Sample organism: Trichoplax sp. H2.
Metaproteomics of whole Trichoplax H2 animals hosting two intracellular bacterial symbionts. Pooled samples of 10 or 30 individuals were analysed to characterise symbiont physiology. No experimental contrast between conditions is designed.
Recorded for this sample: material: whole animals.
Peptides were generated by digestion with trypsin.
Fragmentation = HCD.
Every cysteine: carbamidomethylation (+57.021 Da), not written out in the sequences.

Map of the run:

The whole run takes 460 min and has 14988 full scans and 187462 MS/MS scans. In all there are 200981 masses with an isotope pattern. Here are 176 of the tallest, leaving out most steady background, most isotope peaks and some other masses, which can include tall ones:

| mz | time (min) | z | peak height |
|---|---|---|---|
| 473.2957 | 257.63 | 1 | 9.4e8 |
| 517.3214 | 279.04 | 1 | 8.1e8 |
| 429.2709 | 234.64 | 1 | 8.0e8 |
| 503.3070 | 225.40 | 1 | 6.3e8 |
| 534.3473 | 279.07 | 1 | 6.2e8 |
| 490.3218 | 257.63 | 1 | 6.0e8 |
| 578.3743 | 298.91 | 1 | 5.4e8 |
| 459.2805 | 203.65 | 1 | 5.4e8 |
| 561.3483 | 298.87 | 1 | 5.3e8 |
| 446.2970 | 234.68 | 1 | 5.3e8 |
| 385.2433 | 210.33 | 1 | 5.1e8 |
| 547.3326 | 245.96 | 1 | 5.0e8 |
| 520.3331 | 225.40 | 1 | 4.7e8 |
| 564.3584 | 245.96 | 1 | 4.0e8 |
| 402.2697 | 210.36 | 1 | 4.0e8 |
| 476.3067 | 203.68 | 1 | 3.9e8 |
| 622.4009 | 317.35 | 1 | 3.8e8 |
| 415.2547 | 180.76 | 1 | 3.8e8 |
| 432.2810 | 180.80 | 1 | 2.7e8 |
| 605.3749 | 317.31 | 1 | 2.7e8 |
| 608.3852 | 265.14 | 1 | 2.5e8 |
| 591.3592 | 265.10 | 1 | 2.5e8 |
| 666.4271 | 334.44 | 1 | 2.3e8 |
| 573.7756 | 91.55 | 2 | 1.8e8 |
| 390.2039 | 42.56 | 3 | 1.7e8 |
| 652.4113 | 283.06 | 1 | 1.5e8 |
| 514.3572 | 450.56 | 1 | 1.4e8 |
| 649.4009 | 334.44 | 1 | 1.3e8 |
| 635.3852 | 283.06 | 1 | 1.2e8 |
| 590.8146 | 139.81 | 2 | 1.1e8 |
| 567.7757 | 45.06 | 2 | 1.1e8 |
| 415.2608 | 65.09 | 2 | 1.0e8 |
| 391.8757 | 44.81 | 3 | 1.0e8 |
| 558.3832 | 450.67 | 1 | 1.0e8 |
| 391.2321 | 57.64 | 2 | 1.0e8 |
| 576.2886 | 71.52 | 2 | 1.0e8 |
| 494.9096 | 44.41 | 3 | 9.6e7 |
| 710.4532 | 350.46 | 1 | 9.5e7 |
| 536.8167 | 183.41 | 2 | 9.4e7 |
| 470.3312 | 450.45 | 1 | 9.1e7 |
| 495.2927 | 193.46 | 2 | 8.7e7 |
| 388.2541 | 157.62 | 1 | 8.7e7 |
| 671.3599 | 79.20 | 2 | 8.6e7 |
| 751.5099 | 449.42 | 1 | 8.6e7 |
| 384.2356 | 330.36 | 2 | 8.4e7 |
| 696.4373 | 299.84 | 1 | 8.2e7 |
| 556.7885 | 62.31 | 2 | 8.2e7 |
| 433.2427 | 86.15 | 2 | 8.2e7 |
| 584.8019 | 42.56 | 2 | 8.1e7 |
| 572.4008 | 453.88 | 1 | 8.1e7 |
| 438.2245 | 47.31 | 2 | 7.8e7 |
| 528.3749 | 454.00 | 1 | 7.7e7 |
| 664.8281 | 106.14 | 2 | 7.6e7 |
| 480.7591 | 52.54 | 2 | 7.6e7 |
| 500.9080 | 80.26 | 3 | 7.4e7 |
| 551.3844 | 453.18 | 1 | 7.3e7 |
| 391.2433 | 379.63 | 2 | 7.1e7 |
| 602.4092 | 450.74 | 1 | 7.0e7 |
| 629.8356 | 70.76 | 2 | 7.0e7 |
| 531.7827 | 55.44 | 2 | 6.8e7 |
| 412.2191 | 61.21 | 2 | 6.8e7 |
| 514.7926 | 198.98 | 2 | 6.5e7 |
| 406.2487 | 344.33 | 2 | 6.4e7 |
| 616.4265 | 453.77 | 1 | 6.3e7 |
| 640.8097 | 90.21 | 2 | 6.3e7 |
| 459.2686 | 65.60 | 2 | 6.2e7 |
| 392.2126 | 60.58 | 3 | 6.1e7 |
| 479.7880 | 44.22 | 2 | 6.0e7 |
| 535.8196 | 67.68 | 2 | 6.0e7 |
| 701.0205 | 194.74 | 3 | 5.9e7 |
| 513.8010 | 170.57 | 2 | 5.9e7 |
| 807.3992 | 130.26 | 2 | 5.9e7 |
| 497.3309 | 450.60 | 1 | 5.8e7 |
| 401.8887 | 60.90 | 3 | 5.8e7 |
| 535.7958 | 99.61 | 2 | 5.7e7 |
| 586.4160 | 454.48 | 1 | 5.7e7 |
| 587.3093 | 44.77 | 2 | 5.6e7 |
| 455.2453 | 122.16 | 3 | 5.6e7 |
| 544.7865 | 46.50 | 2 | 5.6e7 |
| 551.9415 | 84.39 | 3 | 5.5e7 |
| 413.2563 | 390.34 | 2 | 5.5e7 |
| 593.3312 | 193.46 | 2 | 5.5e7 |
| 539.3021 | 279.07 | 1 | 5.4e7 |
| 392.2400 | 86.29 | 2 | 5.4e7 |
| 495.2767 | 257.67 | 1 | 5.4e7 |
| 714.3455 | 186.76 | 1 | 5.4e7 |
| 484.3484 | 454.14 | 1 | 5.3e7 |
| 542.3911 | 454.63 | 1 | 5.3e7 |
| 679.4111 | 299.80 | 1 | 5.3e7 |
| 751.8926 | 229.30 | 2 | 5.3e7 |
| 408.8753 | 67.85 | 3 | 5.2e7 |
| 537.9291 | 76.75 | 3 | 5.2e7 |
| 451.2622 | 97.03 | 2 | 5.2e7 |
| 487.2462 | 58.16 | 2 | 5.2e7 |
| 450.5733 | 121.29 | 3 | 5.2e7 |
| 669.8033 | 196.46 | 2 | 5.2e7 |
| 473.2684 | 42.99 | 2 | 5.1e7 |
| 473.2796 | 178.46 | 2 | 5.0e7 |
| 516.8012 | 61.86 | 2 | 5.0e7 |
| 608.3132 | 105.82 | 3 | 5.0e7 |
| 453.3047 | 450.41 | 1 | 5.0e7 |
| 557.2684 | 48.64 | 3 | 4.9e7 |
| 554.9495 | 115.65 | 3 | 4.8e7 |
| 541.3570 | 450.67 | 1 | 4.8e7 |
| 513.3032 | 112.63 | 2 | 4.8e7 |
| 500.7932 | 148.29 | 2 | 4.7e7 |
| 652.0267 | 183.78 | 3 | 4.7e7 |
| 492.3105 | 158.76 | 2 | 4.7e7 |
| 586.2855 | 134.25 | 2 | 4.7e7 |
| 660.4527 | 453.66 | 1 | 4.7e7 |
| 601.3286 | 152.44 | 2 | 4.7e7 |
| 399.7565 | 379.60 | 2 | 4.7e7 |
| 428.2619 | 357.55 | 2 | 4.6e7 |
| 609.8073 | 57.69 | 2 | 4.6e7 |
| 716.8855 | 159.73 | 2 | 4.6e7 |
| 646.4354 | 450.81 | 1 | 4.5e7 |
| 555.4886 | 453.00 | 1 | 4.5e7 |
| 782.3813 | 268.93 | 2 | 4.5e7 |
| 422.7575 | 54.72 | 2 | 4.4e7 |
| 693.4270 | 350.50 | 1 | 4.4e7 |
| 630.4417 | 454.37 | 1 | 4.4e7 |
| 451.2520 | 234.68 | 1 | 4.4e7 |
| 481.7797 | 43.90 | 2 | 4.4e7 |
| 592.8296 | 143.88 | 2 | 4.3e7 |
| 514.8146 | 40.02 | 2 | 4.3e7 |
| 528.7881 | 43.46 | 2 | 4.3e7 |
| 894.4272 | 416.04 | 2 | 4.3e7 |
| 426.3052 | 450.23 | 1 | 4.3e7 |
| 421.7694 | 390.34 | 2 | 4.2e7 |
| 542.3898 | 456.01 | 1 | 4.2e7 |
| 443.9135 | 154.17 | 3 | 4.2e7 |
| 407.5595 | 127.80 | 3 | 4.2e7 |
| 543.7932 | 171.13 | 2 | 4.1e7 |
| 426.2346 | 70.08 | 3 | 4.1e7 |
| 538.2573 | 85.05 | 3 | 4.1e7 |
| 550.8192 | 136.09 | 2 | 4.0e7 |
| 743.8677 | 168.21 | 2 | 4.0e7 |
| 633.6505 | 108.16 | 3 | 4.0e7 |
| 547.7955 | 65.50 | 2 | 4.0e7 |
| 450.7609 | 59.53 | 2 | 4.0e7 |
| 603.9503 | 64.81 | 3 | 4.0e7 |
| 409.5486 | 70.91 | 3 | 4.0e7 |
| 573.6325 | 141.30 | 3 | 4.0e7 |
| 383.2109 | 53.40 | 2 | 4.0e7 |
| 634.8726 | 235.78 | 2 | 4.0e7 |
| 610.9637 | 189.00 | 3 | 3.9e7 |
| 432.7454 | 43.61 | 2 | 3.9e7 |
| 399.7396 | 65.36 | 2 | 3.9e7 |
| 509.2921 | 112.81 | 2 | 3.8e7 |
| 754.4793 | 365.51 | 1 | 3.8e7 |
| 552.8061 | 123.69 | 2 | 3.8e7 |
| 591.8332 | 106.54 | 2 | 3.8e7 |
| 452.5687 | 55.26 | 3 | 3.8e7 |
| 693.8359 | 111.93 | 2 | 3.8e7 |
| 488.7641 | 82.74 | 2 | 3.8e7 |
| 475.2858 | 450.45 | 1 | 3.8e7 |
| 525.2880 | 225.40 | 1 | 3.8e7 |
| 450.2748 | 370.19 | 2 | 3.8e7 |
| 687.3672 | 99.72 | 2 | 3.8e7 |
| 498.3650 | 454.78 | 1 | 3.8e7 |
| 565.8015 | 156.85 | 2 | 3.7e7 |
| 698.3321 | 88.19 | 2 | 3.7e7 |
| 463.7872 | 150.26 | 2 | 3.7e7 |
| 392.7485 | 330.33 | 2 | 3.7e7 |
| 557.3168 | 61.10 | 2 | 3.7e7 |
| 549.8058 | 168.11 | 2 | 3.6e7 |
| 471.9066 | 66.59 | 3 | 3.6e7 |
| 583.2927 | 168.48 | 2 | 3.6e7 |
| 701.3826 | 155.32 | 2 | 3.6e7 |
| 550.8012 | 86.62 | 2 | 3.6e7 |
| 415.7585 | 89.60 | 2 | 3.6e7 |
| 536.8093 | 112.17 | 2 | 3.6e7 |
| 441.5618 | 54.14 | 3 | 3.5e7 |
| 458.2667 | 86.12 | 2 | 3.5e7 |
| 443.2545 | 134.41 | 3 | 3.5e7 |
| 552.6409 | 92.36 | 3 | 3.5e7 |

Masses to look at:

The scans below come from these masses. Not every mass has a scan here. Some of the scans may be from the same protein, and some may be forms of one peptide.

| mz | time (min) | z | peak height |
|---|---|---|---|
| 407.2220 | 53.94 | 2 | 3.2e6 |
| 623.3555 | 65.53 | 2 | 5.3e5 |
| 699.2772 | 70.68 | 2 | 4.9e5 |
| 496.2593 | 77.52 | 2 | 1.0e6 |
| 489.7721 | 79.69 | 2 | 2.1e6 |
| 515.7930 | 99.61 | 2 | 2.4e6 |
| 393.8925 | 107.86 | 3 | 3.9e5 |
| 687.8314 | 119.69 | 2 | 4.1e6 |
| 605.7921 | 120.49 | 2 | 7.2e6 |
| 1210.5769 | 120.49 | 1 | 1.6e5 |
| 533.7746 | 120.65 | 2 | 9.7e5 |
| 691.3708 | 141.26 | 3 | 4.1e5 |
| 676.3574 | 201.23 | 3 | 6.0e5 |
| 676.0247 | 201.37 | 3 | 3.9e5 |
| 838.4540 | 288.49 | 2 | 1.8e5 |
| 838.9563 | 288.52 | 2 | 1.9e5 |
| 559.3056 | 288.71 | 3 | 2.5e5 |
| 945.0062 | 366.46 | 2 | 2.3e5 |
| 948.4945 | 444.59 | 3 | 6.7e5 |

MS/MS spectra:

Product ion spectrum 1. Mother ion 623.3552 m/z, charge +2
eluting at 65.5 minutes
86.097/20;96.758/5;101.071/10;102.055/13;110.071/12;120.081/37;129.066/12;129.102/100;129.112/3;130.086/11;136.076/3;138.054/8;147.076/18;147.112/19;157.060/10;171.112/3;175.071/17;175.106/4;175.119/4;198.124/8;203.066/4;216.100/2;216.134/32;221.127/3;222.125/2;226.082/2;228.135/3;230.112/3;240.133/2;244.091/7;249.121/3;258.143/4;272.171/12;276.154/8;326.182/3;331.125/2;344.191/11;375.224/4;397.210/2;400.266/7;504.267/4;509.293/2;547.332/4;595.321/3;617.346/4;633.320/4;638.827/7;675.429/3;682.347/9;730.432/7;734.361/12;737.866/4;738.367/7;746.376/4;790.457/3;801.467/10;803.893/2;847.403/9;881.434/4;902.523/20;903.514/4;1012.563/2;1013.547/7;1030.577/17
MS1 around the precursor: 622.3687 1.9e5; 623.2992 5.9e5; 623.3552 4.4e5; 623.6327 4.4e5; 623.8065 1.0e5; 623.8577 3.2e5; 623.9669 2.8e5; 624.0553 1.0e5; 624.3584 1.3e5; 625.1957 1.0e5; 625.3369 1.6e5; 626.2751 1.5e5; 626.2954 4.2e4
Top hit: SKQTAIIEVEK [firm]
Peak identities: 86.097 -> L/I immonium | 101.071 -> Q immonium | 102.055 -> E immonium | 129.102 -> y1-H2O | 130.086 -> y1-NH3 | 147.112 -> y1 | 198.124 -> b2-H2O | 216.134 -> b2 | 258.143 -> y2-H2O | 276.154 -> y2 | 326.182 -> b3-H2O | 344.191 -> b3 | 375.224 -> y3 | 504.267 -> y4 | 617.346 -> y5 | 730.432 -> y6 | 801.467 -> y7 | 902.523 -> y8 | 1012.563 -> y9-H2O | 1013.547 -> y9-NH3 | 1030.577 -> y9

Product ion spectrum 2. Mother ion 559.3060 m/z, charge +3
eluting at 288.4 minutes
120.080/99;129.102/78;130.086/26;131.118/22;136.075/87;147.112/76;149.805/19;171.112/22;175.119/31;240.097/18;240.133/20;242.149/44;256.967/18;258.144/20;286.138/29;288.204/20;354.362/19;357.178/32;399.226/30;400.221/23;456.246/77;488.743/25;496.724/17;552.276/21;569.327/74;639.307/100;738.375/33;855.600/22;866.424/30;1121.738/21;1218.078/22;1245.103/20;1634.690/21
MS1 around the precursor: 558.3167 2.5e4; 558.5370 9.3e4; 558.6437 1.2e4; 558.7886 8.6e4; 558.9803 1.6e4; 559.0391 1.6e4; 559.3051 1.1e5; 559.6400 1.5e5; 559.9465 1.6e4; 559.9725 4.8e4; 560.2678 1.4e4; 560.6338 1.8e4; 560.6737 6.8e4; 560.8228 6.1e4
Top hit: IGLDAVLQQVSNYQK [firm]
Peak identities: 129.102 -> y1-H2O | 130.086 -> y1-NH3 | 136.075 -> Y immonium | 147.112 -> y1 | 171.112 -> b2 | 242.149 -> int(LQ) | 258.144 -> y2-NH3 | 286.138 -> int(GLD) | 357.178 -> int(GLDA) | 399.226 -> b4 | 488.743 -> y8-H2O++ | 552.276 -> y4 | 569.327 -> b6 | 639.307 -> y5 | 738.375 -> y6

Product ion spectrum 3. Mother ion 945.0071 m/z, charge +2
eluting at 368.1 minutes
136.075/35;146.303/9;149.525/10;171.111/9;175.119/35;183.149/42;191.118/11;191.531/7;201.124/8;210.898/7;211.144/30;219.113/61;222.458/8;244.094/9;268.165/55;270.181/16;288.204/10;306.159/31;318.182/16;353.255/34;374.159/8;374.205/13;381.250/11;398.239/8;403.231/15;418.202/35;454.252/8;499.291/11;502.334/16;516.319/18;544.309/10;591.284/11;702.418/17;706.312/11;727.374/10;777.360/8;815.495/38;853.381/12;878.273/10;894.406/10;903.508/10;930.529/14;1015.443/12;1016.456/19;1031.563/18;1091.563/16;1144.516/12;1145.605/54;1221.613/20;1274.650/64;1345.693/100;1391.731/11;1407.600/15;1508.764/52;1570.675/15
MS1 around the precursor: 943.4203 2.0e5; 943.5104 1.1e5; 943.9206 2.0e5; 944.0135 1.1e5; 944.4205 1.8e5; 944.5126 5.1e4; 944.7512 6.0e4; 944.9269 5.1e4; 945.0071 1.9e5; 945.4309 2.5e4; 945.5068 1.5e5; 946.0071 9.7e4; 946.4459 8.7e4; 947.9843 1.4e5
Top hit: IGPLYAENTDIAETLIR [firm]
Peak identities: 136.075 -> Y immonium | 171.111 -> b2 | 175.119 -> y1 | 183.149 -> int(PL-CO) | 211.144 -> int(PL) | 244.094 -> int(EN) | 268.165 -> b3 | 288.204 -> y2 | 353.255 -> a4 | 374.205 -> int(PLY) | 381.250 -> b4 | 502.334 -> y4 | 516.319 -> a5 | 544.309 -> b5 | 702.418 -> y6 | 815.495 -> y7 | 930.529 -> y8 | 1031.563 -> y9 | 1145.605 -> y10 | 1274.650 -> y11 | 1345.693 -> y12 | 1508.764 -> y13

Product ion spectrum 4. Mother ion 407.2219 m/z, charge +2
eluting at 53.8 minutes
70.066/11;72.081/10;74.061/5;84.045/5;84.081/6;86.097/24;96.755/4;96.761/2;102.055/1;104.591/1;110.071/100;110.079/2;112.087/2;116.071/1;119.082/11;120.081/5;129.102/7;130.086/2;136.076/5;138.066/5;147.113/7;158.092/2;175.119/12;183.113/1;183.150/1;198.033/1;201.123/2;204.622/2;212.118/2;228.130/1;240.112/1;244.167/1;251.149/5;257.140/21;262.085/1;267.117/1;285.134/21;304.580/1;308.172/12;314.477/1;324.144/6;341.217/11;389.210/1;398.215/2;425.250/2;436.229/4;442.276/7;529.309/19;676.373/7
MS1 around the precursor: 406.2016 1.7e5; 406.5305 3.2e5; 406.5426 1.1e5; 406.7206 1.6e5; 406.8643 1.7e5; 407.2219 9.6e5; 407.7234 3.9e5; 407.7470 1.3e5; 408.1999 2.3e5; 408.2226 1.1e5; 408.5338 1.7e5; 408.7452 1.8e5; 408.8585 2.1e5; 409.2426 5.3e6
Top hit: HFSPGLR [firm]
Peak identities: 70.066 -> P immonium | 86.097 -> L/I immonium | 110.071 -> H immonium | 112.087 -> R-NH3 immonium | 120.081 -> F immonium | 158.092 -> y1-NH3 | 175.119 -> y1 | 257.140 -> a2 | 285.134 -> b2 | 398.215 -> prec-H2O++ | 425.250 -> y4-NH3 | 442.276 -> y4 | 529.309 -> y5 | 676.373 -> y6

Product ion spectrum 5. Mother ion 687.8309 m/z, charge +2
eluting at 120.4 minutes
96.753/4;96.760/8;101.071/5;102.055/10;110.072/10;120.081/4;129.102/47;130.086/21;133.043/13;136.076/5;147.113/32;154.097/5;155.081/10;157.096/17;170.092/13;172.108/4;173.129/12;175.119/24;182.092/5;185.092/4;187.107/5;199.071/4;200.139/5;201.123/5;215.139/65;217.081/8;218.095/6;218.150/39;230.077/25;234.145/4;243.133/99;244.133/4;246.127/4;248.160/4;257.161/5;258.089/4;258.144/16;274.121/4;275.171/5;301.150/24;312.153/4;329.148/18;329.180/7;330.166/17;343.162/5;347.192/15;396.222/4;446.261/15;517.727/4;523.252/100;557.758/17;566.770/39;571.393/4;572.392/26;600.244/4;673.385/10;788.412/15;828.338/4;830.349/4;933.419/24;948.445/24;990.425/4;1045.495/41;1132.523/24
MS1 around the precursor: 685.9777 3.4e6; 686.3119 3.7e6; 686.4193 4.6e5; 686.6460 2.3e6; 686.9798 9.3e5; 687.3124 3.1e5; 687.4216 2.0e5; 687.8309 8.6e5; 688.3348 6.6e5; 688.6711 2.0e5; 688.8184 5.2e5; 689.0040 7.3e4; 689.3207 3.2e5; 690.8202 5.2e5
Top hit: LESPCDNIVEAK [firm]
Peak identities: 102.055 -> E immonium | 129.102 -> y1-H2O | 130.086 -> y1-NH3 | 133.043 -> C(cam) immonium | 147.113 -> y1 | 157.096 -> int(SP-CO) | 185.092 -> int(SP) | 199.071 -> int(ES-H2O) | 200.139 -> y2-H2O | 201.123 -> y2-NH3 | 215.139 -> a2 | 217.081 -> int(ES) | 218.150 -> y2 | 230.077 -> int(DN) | 243.133 -> b2 | 258.089 -> int(PC) | 312.153 -> b3-H2O | 329.180 -> y3-H2O | 330.166 -> b3 | 343.162 -> int(DNI) | 347.192 -> y3 | 446.261 -> y4 | 523.252 -> y9++ | 557.758 -> y10-H2O++ | 566.770 -> y10++ | 600.244 -> int(PCDNI) | 673.385 -> y6 | 788.412 -> y7 | 948.445 -> y8 | 1045.495 -> y9 | 1132.523 -> y10

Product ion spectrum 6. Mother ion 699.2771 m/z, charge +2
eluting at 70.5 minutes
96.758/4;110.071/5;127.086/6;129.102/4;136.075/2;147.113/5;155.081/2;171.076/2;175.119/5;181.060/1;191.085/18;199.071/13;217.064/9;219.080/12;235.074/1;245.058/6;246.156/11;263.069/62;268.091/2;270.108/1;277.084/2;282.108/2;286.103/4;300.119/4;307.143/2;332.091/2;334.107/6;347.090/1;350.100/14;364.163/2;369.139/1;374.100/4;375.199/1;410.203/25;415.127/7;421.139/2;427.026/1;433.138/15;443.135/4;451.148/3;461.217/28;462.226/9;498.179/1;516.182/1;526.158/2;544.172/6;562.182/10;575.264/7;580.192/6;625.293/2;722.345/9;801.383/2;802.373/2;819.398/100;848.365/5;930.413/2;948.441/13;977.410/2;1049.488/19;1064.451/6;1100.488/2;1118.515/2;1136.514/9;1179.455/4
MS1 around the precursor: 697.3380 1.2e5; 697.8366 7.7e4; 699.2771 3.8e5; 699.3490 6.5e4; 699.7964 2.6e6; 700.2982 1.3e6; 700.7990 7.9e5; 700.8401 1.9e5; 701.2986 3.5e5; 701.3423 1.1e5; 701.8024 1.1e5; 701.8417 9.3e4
Top hit: M[Oxidation]ADSESWNPGCK [firm]
Peak identities: 129.102 -> y1-H2O | 147.113 -> y1 | 155.081 -> b2-CH4SO | 191.085 -> a2 | 219.080 -> b2 | 270.108 -> b3-CH4SO | 307.143 -> y2 | 334.107 -> b3 | 364.163 -> y3 | 421.139 -> b4 | 461.217 -> y4 | 575.264 -> y5 | 848.365 -> y7 | 977.410 -> y8 | 1064.451 -> y9 | 1179.455 -> y10
Apparently also in the isolation window: M[Oxidation]DSTEPPYSEAR, 2+, precursor 699.80. Ions: 175.119 -> y1 | 246.156 -> y2 | 263.069 -> b2 | 350.100 -> b3 | 375.199 -> y3 | 451.148 -> b4 | 462.226 -> y4 | 580.192 -> b5 | 625.293 -> y5 | 722.345 -> y6 | 819.398 -> y7 | 948.441 -> y8 | 1049.488 -> y9 | 1136.514 -> y10

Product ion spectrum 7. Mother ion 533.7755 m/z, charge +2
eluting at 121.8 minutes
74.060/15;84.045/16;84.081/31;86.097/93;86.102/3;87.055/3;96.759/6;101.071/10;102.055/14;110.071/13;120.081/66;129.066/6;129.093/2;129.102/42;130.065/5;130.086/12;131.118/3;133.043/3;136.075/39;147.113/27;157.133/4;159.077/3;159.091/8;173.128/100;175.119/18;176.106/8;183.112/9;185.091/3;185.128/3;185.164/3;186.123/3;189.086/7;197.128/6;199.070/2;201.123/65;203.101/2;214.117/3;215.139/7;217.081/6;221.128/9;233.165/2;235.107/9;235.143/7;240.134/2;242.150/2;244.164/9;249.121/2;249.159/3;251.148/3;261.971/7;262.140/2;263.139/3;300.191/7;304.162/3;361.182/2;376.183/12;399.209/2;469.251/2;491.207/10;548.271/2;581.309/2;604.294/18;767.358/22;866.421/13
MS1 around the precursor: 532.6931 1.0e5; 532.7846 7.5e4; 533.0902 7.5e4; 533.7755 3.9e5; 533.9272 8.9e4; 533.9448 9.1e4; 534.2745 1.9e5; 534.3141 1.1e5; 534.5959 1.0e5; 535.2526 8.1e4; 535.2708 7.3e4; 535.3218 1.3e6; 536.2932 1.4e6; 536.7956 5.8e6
Top hit: SLVYLDNDK [firm]
Peak identities: 84.081 -> K-NH3 immonium | 86.097 -> L/I immonium | 87.055 -> N immonium | 129.102 -> y1-H2O | 130.086 -> y1-NH3 | 136.075 -> Y immonium | 147.113 -> y1 | 173.128 -> a2 | 183.112 -> b2-H2O | 201.123 -> b2 | 235.143 -> int(VY-CO) | 262.140 -> y2 | 263.139 -> int(VY) | 300.191 -> b3 | 376.183 -> y3 | 491.207 -> y4 | 604.294 -> y5 | 767.358 -> y6 | 866.421 -> y7

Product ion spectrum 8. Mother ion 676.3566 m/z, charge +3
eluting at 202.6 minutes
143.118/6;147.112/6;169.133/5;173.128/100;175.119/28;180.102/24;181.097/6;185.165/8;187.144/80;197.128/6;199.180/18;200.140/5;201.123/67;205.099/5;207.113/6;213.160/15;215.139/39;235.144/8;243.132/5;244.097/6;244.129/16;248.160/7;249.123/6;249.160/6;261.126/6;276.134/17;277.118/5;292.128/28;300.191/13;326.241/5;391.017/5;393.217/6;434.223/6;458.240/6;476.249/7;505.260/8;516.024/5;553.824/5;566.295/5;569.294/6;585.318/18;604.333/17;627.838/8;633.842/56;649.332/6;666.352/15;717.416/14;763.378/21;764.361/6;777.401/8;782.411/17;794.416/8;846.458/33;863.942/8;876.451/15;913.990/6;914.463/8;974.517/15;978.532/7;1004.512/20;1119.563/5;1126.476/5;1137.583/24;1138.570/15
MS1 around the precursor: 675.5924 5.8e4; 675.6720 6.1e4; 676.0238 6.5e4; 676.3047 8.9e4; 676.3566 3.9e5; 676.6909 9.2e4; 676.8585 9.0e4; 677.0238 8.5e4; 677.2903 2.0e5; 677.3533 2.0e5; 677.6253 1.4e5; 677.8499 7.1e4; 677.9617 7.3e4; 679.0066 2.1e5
Top hit: SLVYLDNDKAIQGYGTIR picked at isotope +1 [firm]
Peak identities: 173.128 -> a2 | 175.119 -> y1 | 201.123 -> b2 | 300.191 -> b3 | 553.824 -> y10++ | 649.332 -> y6-NH3 | 666.352 -> y6 | 777.401 -> y7-NH3 | 782.411 -> y14++ | 794.416 -> y7 | 863.942 -> y15++ | 978.532 -> y9 | 1119.563 -> b10

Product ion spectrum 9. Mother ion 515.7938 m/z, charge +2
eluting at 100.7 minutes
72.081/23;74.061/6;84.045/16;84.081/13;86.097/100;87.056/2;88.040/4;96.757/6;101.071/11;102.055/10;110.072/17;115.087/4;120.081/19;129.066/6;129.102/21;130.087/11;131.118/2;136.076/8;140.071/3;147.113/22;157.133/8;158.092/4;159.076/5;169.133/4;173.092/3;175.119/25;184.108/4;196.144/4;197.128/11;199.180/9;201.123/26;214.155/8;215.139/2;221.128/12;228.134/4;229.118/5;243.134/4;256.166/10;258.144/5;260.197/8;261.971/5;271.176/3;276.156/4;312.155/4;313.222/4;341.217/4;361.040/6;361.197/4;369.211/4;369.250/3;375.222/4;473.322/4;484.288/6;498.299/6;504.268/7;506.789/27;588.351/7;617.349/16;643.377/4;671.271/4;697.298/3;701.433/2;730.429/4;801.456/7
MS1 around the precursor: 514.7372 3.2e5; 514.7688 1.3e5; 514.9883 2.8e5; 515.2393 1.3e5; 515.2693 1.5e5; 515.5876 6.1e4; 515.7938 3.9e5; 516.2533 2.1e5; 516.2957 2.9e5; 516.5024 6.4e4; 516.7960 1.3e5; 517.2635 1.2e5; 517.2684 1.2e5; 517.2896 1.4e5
Relative to scan 1, the neutral mass is about 215.12 Da lighter. Shared peaks include scan 1's y1, y2, y3, y4, y5, y6 and y7.
Top hit: QTAIIEVEK [firm]
Peak identities: 72.081 -> V immonium | 74.061 -> T immonium | 84.045 -> E-H2O immonium | 84.081 -> K-NH3 immonium | 86.097 -> L/I immonium | 101.071 -> a1 | 102.055 -> E immonium | 129.102 -> y1-H2O | 130.087 -> y1-NH3 | 147.113 -> y1 | 258.144 -> y2-H2O | 276.156 -> y2 | 375.222 -> y3 | 504.268 -> y4 | 506.789 -> prec-H2O++ | 617.349 -> y5 | 730.429 -> y6 | 801.456 -> y7

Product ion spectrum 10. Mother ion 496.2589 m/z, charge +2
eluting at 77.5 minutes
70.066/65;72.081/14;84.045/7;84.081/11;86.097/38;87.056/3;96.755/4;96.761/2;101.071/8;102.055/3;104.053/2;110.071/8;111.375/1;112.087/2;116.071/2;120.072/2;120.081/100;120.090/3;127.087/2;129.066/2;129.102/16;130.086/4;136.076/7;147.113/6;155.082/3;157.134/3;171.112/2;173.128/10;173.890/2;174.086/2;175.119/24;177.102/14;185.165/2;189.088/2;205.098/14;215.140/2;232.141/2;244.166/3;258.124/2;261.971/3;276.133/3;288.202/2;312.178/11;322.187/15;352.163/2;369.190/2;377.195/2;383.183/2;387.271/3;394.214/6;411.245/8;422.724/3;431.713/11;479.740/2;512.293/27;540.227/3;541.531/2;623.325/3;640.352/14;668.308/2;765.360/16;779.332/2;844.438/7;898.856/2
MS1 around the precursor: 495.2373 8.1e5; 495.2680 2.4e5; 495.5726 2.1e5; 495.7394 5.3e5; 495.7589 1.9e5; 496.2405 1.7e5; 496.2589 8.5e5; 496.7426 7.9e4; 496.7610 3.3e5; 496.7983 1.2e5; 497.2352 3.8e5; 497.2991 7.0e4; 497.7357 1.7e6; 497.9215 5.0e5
Top hit: FGFQTVHR [firm]
Peak identities: 72.081 -> V immonium | 84.045 -> Q-NH3 immonium | 101.071 -> Q immonium | 110.071 -> H immonium | 112.087 -> R-NH3 immonium | 120.081 -> F immonium | 175.119 -> y1 | 177.102 -> a2 | 205.098 -> b2 | 276.133 -> int(FQ) | 312.178 -> y2 | 352.163 -> b3 | 394.214 -> y6++ | 411.245 -> y3 | 422.724 -> y7++ | 512.293 -> y4 | 623.325 -> y5-NH3 | 640.352 -> y5 | 844.438 -> y7

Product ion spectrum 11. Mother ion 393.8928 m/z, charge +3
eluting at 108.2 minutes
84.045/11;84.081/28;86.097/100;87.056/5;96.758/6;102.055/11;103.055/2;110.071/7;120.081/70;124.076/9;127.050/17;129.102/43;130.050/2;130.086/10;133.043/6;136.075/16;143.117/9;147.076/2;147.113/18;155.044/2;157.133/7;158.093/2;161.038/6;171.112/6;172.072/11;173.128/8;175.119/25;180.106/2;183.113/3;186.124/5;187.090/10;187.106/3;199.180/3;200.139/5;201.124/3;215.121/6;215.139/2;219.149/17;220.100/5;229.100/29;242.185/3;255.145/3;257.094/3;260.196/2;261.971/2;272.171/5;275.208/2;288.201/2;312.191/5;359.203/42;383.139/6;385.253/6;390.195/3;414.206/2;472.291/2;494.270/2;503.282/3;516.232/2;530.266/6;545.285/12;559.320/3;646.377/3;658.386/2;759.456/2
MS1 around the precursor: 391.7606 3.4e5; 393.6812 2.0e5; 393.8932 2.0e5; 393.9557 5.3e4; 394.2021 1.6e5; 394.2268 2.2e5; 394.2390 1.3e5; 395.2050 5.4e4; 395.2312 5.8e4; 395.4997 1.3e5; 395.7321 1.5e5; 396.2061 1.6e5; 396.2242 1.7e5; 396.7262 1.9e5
Top hit: FVSSLEELKK [good]
Peak identities: 84.045 -> E-H2O immonium | 84.081 -> K-NH3 immonium | 86.097 -> L/I immonium | 102.055 -> E immonium | 120.081 -> F immonium | 129.102 -> y1-H2O | 130.086 -> y1-NH3 | 147.113 -> y1 | 219.149 -> a2 | 275.208 -> y2 | 646.377 -> y5 | 759.456 -> y6

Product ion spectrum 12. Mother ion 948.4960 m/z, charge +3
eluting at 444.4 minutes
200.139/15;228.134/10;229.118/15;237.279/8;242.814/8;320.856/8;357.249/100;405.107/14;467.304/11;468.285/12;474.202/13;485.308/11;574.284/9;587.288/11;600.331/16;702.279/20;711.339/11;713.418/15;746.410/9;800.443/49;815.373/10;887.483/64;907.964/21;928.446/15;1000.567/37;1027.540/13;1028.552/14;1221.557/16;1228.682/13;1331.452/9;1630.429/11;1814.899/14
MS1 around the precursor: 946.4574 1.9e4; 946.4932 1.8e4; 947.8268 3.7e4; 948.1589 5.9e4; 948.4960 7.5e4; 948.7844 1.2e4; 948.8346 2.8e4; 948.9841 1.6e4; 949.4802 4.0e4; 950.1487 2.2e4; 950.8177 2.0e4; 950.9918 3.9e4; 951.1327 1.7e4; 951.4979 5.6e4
Top hit: no peptide assigned

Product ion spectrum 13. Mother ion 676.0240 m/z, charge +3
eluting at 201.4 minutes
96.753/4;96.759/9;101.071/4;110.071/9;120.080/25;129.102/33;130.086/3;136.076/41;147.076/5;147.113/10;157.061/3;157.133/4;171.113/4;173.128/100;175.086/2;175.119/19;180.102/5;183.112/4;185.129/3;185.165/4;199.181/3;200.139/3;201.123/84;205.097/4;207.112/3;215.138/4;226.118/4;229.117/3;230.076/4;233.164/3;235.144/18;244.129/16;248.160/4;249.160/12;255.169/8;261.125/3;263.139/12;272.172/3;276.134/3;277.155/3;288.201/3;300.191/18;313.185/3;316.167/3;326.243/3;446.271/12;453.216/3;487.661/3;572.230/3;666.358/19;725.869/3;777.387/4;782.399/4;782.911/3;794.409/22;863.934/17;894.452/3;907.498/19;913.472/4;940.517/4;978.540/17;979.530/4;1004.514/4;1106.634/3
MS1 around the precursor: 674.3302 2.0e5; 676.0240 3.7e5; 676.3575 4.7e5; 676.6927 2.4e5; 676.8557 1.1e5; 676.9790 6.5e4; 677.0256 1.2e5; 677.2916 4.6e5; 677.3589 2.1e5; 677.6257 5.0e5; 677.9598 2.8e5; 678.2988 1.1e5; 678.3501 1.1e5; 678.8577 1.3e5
Compared with scan 7, this peptide measures about 959.51 Da heavier. Recurring here: that scan's b2 and b3. Shifted by that mass: that scan's y1 to 1106.634 (y10 here).
Top hit: SLVYLDNDKAIQGYGTIR [firm]
Peak identities: 101.071 -> Q immonium | 136.076 -> Y immonium | 157.133 -> int(AI-CO) | 173.128 -> a2 | 175.119 -> y1 | 183.112 -> b2-H2O | 185.129 -> int(AI) | 200.139 -> int(KA) | 201.123 -> b2 | 215.138 -> int(TI) | 229.117 -> int(LD) | 230.076 -> int(DN) | 235.144 -> int(VY-CO) | 244.129 -> int(DK) | 249.160 -> int(YL-CO) | 263.139 -> int(VY) | 277.155 -> int(YL) | 288.201 -> y2 | 300.191 -> b3 | 313.185 -> int(AIQ) | 446.271 -> y4 | 666.358 -> y6 | 725.869 -> y13++ | 777.387 -> y7-NH3 | 782.399 -> y14++ | 794.409 -> y7 | 863.934 -> y15++ | 907.498 -> y8 | 913.472 -> y16++ | 978.540 -> y9 | 1106.634 -> y10

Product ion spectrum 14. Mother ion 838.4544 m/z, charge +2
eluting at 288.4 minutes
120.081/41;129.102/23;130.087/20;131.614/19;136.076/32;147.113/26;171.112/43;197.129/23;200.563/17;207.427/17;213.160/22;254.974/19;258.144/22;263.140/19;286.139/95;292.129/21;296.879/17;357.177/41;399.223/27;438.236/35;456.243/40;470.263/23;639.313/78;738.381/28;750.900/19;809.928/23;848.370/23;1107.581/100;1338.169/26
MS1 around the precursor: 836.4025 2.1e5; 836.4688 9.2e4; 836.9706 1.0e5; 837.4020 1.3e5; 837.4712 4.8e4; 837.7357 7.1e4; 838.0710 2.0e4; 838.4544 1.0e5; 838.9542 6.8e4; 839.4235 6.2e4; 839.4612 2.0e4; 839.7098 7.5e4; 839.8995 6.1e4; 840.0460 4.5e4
Same neutral mass as scan 2, in a different charge state and at about the same time. Shared peaks include that scan's b2, b4, y1, y5 and y6.
Top hit: IGLDAVLQQVSNYQK [firm]
Peak identities: 129.102 -> y1-H2O | 130.087 -> y1-NH3 | 136.076 -> Y immonium | 147.113 -> y1 | 171.112 -> b2 | 213.160 -> int(VL) | 258.144 -> y2-NH3 | 286.139 -> int(GLD) | 292.129 -> int(YQ) | 357.177 -> int(GLDA) | 399.223 -> b4 | 438.236 -> y3 | 470.263 -> b5 | 639.313 -> y5 | 738.381 -> y6 | 1107.581 -> y9

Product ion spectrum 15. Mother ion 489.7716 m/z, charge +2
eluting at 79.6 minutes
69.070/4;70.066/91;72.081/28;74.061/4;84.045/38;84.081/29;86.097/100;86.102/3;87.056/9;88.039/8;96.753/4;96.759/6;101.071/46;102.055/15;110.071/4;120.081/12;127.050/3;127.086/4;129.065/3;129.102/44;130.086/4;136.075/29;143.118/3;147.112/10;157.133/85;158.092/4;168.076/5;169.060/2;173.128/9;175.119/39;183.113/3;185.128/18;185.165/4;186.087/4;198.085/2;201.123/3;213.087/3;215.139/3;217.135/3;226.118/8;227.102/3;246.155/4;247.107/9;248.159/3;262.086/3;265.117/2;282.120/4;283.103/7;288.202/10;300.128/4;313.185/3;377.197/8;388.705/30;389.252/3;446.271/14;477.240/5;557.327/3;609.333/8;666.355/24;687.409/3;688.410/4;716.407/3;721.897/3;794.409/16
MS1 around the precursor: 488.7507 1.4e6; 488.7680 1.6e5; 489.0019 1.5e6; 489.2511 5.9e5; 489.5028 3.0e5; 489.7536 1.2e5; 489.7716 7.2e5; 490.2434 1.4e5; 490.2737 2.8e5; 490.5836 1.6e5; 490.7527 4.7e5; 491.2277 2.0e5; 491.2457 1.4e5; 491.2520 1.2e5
Against scan 13, this peptide measures about 1047.52 Da lighter. Shared peaks include scan 13's y1, y2, y4, y6 and y7.
Top hit: AIQGYGTIR [firm]
Peak identities: 74.061 -> T immonium | 84.045 -> Q-NH3 immonium | 86.097 -> L/I immonium | 101.071 -> Q immonium | 136.075 -> Y immonium | 157.133 -> a2 | 158.092 -> y1-NH3 | 175.119 -> y1 | 185.128 -> b2 | 186.087 -> int(QG) | 215.139 -> int(TI) | 288.202 -> y2 | 313.185 -> b3 | 388.705 -> y7-H2O++ | 389.252 -> y3 | 446.271 -> y4 | 609.333 -> y5 | 666.355 -> y6 | 794.409 -> y7

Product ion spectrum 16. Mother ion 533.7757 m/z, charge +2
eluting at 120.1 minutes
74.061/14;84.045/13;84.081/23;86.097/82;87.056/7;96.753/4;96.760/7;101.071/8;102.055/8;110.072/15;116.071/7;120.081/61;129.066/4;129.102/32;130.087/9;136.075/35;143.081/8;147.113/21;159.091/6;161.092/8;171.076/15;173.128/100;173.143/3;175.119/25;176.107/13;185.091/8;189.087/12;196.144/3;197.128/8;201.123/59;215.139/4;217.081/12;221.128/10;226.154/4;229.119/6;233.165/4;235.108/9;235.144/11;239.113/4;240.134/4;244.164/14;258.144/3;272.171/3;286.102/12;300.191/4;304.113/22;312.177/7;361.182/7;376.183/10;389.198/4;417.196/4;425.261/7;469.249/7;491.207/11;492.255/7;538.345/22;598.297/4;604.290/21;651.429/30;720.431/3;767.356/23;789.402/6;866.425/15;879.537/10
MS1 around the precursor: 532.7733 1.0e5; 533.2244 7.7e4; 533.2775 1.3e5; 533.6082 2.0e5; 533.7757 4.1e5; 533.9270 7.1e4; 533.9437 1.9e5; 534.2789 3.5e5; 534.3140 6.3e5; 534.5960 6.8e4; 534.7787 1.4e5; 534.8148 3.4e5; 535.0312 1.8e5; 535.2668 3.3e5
Same precursor as scan 7, but 2 min earlier. Recurring here: that scan's b2, b3, y1, y3, y4, y5, y6 and y7.
Top hit: SLVYLDNDK [firm]
Peak identities: 84.081 -> K-NH3 immonium | 86.097 -> L/I immonium | 87.056 -> N immonium | 129.102 -> y1-H2O | 130.087 -> y1-NH3 | 136.075 -> Y immonium | 147.113 -> y1 | 173.128 -> a2 | 201.123 -> b2 | 229.119 -> int(LD) | 300.191 -> b3 | 376.183 -> y3 | 491.207 -> y4 | 604.290 -> y5 | 767.356 -> y6 | 866.425 -> y7
Apparently also in the isolation window: STDIILIHR, 2+, precursor 534.31. Ions: 175.119 -> y1 | 189.087 -> b2 | 304.113 -> b3 | 312.177 -> y2 | 417.196 -> b4 | 425.261 -> y3 | 538.345 -> y4 | 651.429 -> y5 | 879.537 -> y7

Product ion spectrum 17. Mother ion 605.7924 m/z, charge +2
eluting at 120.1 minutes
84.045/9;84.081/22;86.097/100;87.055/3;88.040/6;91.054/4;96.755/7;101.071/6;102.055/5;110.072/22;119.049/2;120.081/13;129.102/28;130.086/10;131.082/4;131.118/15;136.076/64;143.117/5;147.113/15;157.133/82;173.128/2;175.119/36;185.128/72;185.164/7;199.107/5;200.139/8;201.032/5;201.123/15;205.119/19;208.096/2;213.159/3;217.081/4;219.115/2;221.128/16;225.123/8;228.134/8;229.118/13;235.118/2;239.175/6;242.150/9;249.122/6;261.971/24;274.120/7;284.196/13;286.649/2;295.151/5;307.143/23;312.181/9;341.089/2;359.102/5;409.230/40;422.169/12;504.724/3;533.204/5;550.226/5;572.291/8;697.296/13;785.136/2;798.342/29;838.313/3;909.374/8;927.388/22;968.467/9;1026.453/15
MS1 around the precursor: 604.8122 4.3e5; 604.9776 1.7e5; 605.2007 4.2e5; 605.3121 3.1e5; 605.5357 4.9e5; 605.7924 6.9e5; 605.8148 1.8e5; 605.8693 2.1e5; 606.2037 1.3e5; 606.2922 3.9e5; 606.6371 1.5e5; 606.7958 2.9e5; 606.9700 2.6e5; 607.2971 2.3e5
Top hit: ALVETFQDCK [firm]
Peak identities: 84.045 -> E-H2O immonium | 84.081 -> K-NH3 immonium | 86.097 -> L/I immonium | 88.040 -> D immonium | 101.071 -> Q immonium | 102.055 -> E immonium | 120.081 -> F immonium | 129.102 -> y1-H2O | 130.086 -> y1-NH3 | 147.113 -> y1 | 157.133 -> a2 | 185.128 -> b2 | 185.164 -> int(LV-CO) | 201.123 -> int(VE-CO) | 213.159 -> int(LV) | 221.128 -> int(TF-CO) | 229.118 -> int(VE) | 249.122 -> int(TF) | 284.196 -> b3 | 307.143 -> y2 | 422.169 -> y3 | 504.724 -> y8-H2O++ | 533.204 -> y4-NH3 | 550.226 -> y4 | 697.296 -> y5 | 798.342 -> y6 | 909.374 -> y7-H2O | 927.388 -> y7 | 1026.453 -> y8

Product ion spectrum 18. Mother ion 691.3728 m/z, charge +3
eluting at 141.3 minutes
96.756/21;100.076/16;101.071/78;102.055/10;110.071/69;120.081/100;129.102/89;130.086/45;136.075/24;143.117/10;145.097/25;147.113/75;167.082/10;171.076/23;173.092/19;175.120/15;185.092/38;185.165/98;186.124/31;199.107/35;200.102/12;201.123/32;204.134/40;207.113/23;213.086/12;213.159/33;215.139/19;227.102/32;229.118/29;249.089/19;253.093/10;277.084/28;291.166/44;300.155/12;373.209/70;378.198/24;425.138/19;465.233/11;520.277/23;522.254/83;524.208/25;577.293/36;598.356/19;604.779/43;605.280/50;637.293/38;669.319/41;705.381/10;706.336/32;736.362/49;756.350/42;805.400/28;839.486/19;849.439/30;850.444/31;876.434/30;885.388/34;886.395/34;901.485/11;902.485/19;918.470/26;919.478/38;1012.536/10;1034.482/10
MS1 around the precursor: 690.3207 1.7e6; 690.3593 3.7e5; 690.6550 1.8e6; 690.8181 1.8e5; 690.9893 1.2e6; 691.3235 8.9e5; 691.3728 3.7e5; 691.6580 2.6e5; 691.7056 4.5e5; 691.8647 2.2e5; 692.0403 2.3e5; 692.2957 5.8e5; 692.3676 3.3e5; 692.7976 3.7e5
Top hit: KNLLELQAQSAAVESSGQAK [good]
Peak identities: 101.071 -> Q immonium | 102.055 -> E immonium | 129.102 -> y1-H2O | 130.086 -> y1-NH3 | 147.113 -> y1 | 201.123 -> y2-NH3 | 291.166 -> b5-NH3++ | 300.155 -> int(AVE) | 465.233 -> y10-H2O++ | 577.293 -> y6 | 598.356 -> b5 | 706.336 -> y7 | 805.400 -> y8 | 839.486 -> b7 | 876.434 -> y9 | 919.478 -> b18-NH3++
Apparently also in the isolation window: IVDGHDVISTM[Oxidation]ESFGSSSGK, 3+, precursor 690.32. Ions: 204.134 -> y2 | 213.159 -> b2 | 378.198 -> y4 | 522.254 -> y6 | 637.293 -> b6 | 669.319 -> y7 | 736.362 -> b7 | 756.350 -> y8 | 849.439 -> b8 | 885.388 -> y9

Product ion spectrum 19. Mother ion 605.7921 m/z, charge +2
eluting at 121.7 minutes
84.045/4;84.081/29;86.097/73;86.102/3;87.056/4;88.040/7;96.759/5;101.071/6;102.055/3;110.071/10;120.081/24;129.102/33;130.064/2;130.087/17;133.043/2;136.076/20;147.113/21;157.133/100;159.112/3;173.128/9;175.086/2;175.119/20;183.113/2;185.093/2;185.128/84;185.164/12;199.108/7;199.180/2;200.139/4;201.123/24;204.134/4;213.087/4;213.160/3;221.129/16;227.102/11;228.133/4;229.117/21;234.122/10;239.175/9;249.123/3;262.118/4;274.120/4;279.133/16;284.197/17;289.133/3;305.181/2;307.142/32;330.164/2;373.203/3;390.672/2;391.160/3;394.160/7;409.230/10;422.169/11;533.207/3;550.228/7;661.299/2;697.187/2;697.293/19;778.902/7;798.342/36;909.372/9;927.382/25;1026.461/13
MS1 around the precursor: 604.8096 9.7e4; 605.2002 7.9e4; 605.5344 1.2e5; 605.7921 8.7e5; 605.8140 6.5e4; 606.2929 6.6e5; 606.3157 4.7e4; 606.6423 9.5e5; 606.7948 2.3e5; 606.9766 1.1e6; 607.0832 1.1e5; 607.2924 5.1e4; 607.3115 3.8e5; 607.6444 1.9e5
The same precursor as scan 17, but 2 min later. Shared peaks include scan 17's y1, y2, y3, y4, y5, y6, y7 and y8.
Top hit: ALVETFQDCK [firm]
Peak identities: 84.045 -> E-H2O immonium | 84.081 -> K-NH3 immonium | 86.097 -> L/I immonium | 88.040 -> D immonium | 101.071 -> Q immonium | 102.055 -> E immonium | 120.081 -> F immonium | 129.102 -> y1-H2O | 130.087 -> y1-NH3 | 133.043 -> C(cam) immonium | 147.113 -> y1 | 157.133 -> a2 | 185.128 -> b2 | 185.164 -> int(LV-CO) | 201.123 -> int(VE-CO) | 213.160 -> int(LV) | 221.129 -> int(TF-CO) | 229.117 -> int(VE) | 249.123 -> int(TF) | 284.197 -> b3 | 289.133 -> y2-H2O | 307.142 -> y2 | 330.164 -> int(VET) | 390.672 -> y6-H2O++ | 391.160 -> y6-NH3++ | 422.169 -> y3 | 533.207 -> y4-NH3 | 550.228 -> y4 | 697.293 -> y5 | 798.342 -> y6 | 909.372 -> y7-H2O | 927.382 -> y7 | 1026.461 -> y8

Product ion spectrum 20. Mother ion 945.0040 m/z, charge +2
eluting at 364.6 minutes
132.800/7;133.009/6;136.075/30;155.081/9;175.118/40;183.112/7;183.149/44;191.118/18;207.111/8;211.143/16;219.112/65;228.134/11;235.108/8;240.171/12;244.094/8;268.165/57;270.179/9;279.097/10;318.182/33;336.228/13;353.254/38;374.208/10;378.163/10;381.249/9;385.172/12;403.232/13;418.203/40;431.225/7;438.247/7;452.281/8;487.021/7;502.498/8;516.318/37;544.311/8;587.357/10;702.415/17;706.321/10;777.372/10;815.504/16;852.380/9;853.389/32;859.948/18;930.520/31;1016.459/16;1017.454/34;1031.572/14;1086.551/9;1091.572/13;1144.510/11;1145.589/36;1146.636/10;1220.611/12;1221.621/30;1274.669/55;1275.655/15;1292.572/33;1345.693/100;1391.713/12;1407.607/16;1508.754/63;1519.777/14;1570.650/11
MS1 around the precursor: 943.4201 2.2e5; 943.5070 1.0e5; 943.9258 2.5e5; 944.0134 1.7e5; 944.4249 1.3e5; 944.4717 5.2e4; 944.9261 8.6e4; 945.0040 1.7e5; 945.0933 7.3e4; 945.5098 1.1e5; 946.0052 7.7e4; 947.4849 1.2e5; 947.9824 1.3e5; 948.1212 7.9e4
Same precursor as scan 3, but 3 min earlier. The peaks in common include scan 3's y1, y6, y7, y8, y9, y11, y12 and y13.
Top hit: IGPLYAENTDIAETLIR [firm]
Peak identities: 136.075 -> Y immonium | 175.118 -> y1 | 240.171 -> a3 | 268.165 -> b3 | 353.254 -> a4 | 374.208 -> int(PLY) | 381.249 -> b4 | 431.225 -> int(GPLY) | 516.318 -> a5 | 544.311 -> b5 | 702.415 -> y6 | 815.504 -> y7 | 859.948 -> y15++ | 930.520 -> y8 | 1031.572 -> y9 | 1274.669 -> y11 | 1345.693 -> y12 | 1508.754 -> y13

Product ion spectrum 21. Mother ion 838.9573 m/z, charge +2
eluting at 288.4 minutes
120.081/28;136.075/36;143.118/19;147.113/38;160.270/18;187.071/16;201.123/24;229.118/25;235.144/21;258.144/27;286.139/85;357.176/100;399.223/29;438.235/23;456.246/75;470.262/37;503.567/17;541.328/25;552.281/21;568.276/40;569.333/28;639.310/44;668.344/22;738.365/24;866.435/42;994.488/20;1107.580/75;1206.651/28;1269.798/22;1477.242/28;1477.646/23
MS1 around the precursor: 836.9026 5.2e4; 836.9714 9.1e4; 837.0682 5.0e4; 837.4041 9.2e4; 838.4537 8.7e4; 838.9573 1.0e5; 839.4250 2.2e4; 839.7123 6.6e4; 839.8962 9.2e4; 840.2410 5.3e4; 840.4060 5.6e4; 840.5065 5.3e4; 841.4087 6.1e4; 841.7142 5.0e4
Top hit: IGLDAVLQQVSNYQK picked at isotope +1 [firm]
Peak identities: 136.075 -> Y immonium | 143.118 -> a2 | 147.113 -> y1 | 187.071 -> int(DA) | 201.123 -> int(LD-CO) | 229.118 -> int(LD) | 258.144 -> y2-NH3 | 286.139 -> int(GLD) | 357.176 -> int(GLDA) | 399.223 -> b4 | 438.235 -> y3 | 470.262 -> b5 | 552.281 -> y4 | 569.333 -> b6 | 639.310 -> y5 | 866.435 -> y7 | 994.488 -> y8 | 1107.580 -> y9 | 1206.651 -> y10

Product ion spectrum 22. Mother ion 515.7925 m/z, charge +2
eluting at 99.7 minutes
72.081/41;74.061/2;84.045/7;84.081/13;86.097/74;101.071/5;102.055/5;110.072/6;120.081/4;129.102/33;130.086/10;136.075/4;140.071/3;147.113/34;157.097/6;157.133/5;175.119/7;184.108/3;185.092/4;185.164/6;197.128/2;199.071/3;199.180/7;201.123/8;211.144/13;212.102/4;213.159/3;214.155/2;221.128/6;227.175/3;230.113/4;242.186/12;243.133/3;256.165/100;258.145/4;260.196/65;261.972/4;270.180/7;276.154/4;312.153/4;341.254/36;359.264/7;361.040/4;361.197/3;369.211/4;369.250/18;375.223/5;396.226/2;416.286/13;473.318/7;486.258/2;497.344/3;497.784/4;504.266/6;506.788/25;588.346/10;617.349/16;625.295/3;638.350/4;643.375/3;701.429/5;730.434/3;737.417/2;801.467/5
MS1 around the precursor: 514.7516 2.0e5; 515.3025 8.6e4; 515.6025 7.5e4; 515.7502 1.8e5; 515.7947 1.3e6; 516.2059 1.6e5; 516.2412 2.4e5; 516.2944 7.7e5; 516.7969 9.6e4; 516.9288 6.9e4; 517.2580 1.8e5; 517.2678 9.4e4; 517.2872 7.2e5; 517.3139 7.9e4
Same precursor as scan 9. Shared peaks include scan 9's y1, y2, y3, y4, y5, y6 and y7.
Top hit: QTAIIEVEK [firm]
Peak identities: 72.081 -> V immonium | 74.061 -> T immonium | 84.045 -> E-H2O immonium | 84.081 -> K-NH3 immonium | 86.097 -> L/I immonium | 101.071 -> a1 | 102.055 -> E immonium | 129.102 -> y1-H2O | 130.086 -> y1-NH3 | 147.113 -> y1 | 212.102 -> b2-H2O | 230.113 -> b2 | 258.145 -> y2-H2O | 276.154 -> y2 | 375.223 -> y3 | 396.226 -> b4-H2O | 486.258 -> y4-H2O | 504.266 -> y4 | 506.788 -> prec-H2O++ | 617.349 -> y5 | 638.350 -> b6-H2O | 730.434 -> y6 | 737.417 -> b7-H2O | 801.467 -> y7

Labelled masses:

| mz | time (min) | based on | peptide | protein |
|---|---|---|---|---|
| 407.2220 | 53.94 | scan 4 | HFSPGLR | N-acetyltransferase domain-containing protein (B3SBH5) |
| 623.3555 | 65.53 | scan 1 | SKQTAIIEVEK | Major vault protein (B3S4E2) |
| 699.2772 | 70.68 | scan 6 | M[Oxidation]ADSESWNPGCK | N-acetyltransferase domain-containing protein (B3SBH5) |
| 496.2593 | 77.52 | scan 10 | FGFQTVHR | N-acetyltransferase domain-containing protein (B3SBH5) |
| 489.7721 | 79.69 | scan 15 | AIQGYGTIR | N-acetyltransferase domain-containing protein (B3SBH5) |
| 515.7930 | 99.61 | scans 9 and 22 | QTAIIEVEK | Major vault protein (B3S4E2) |
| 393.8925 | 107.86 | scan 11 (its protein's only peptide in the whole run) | FVSSLEELKK | inorganic diphosphatase (B3S7R0) (rests on one peptide) |
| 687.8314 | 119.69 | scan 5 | LESPCDNIVEAK | N-acetyltransferase domain-containing protein (B3SBH5) |
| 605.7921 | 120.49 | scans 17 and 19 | ALVETFQDCK | N-acetyltransferase domain-containing protein (B3SBH5) |
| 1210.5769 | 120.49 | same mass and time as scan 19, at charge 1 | ALVETFQDCK | N-acetyltransferase domain-containing protein (B3SBH5) |
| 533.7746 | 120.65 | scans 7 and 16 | SLVYLDNDK | N-acetyltransferase domain-containing protein (B3SBH5) |
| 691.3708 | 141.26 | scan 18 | KNLLELQAQSAAVESSGQAK | Major vault protein (B3S4E2) |
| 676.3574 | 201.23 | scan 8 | SLVYLDNDKAIQGYGTIR picked at isotope +1 | N-acetyltransferase domain-containing protein (B3SBH5) |
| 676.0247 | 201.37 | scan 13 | SLVYLDNDKAIQGYGTIR | N-acetyltransferase domain-containing protein (B3SBH5) |
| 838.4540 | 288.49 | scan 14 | IGLDAVLQQVSNYQK | N-acetyltransferase domain-containing protein (B3SBH5) |
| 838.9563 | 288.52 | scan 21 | IGLDAVLQQVSNYQK picked at isotope +1 | N-acetyltransferase domain-containing protein (B3SBH5) |
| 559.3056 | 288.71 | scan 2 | IGLDAVLQQVSNYQK | N-acetyltransferase domain-containing protein (B3SBH5) |
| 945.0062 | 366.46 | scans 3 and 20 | IGPLYAENTDIAETLIR | N-acetyltransferase domain-containing protein (B3SBH5) |
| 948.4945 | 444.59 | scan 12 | unknown | - |

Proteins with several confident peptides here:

- Scans 1, 9, 18 and 22: 3 peptides of Major vault protein (TRIADDRAFT_64160, B3S4E2, Trichoplax adhaerens). These scans cover residues 698-717 and 778-788 of its 856 residues.
- Scans 2, 3, 4, 5, 6, 7, 8, 10, 13, 14, 15, 16, 17, 19, 20 and 21: 10 peptides of N-acetyltransferase domain-containing protein (TRIADDRAFT_61619, B3SBH5, Trichoplax adhaerens). These scans cover residues 1-12, 81-103, 114-125, 138-144, 159-176 and 184-210 of its 262 residues.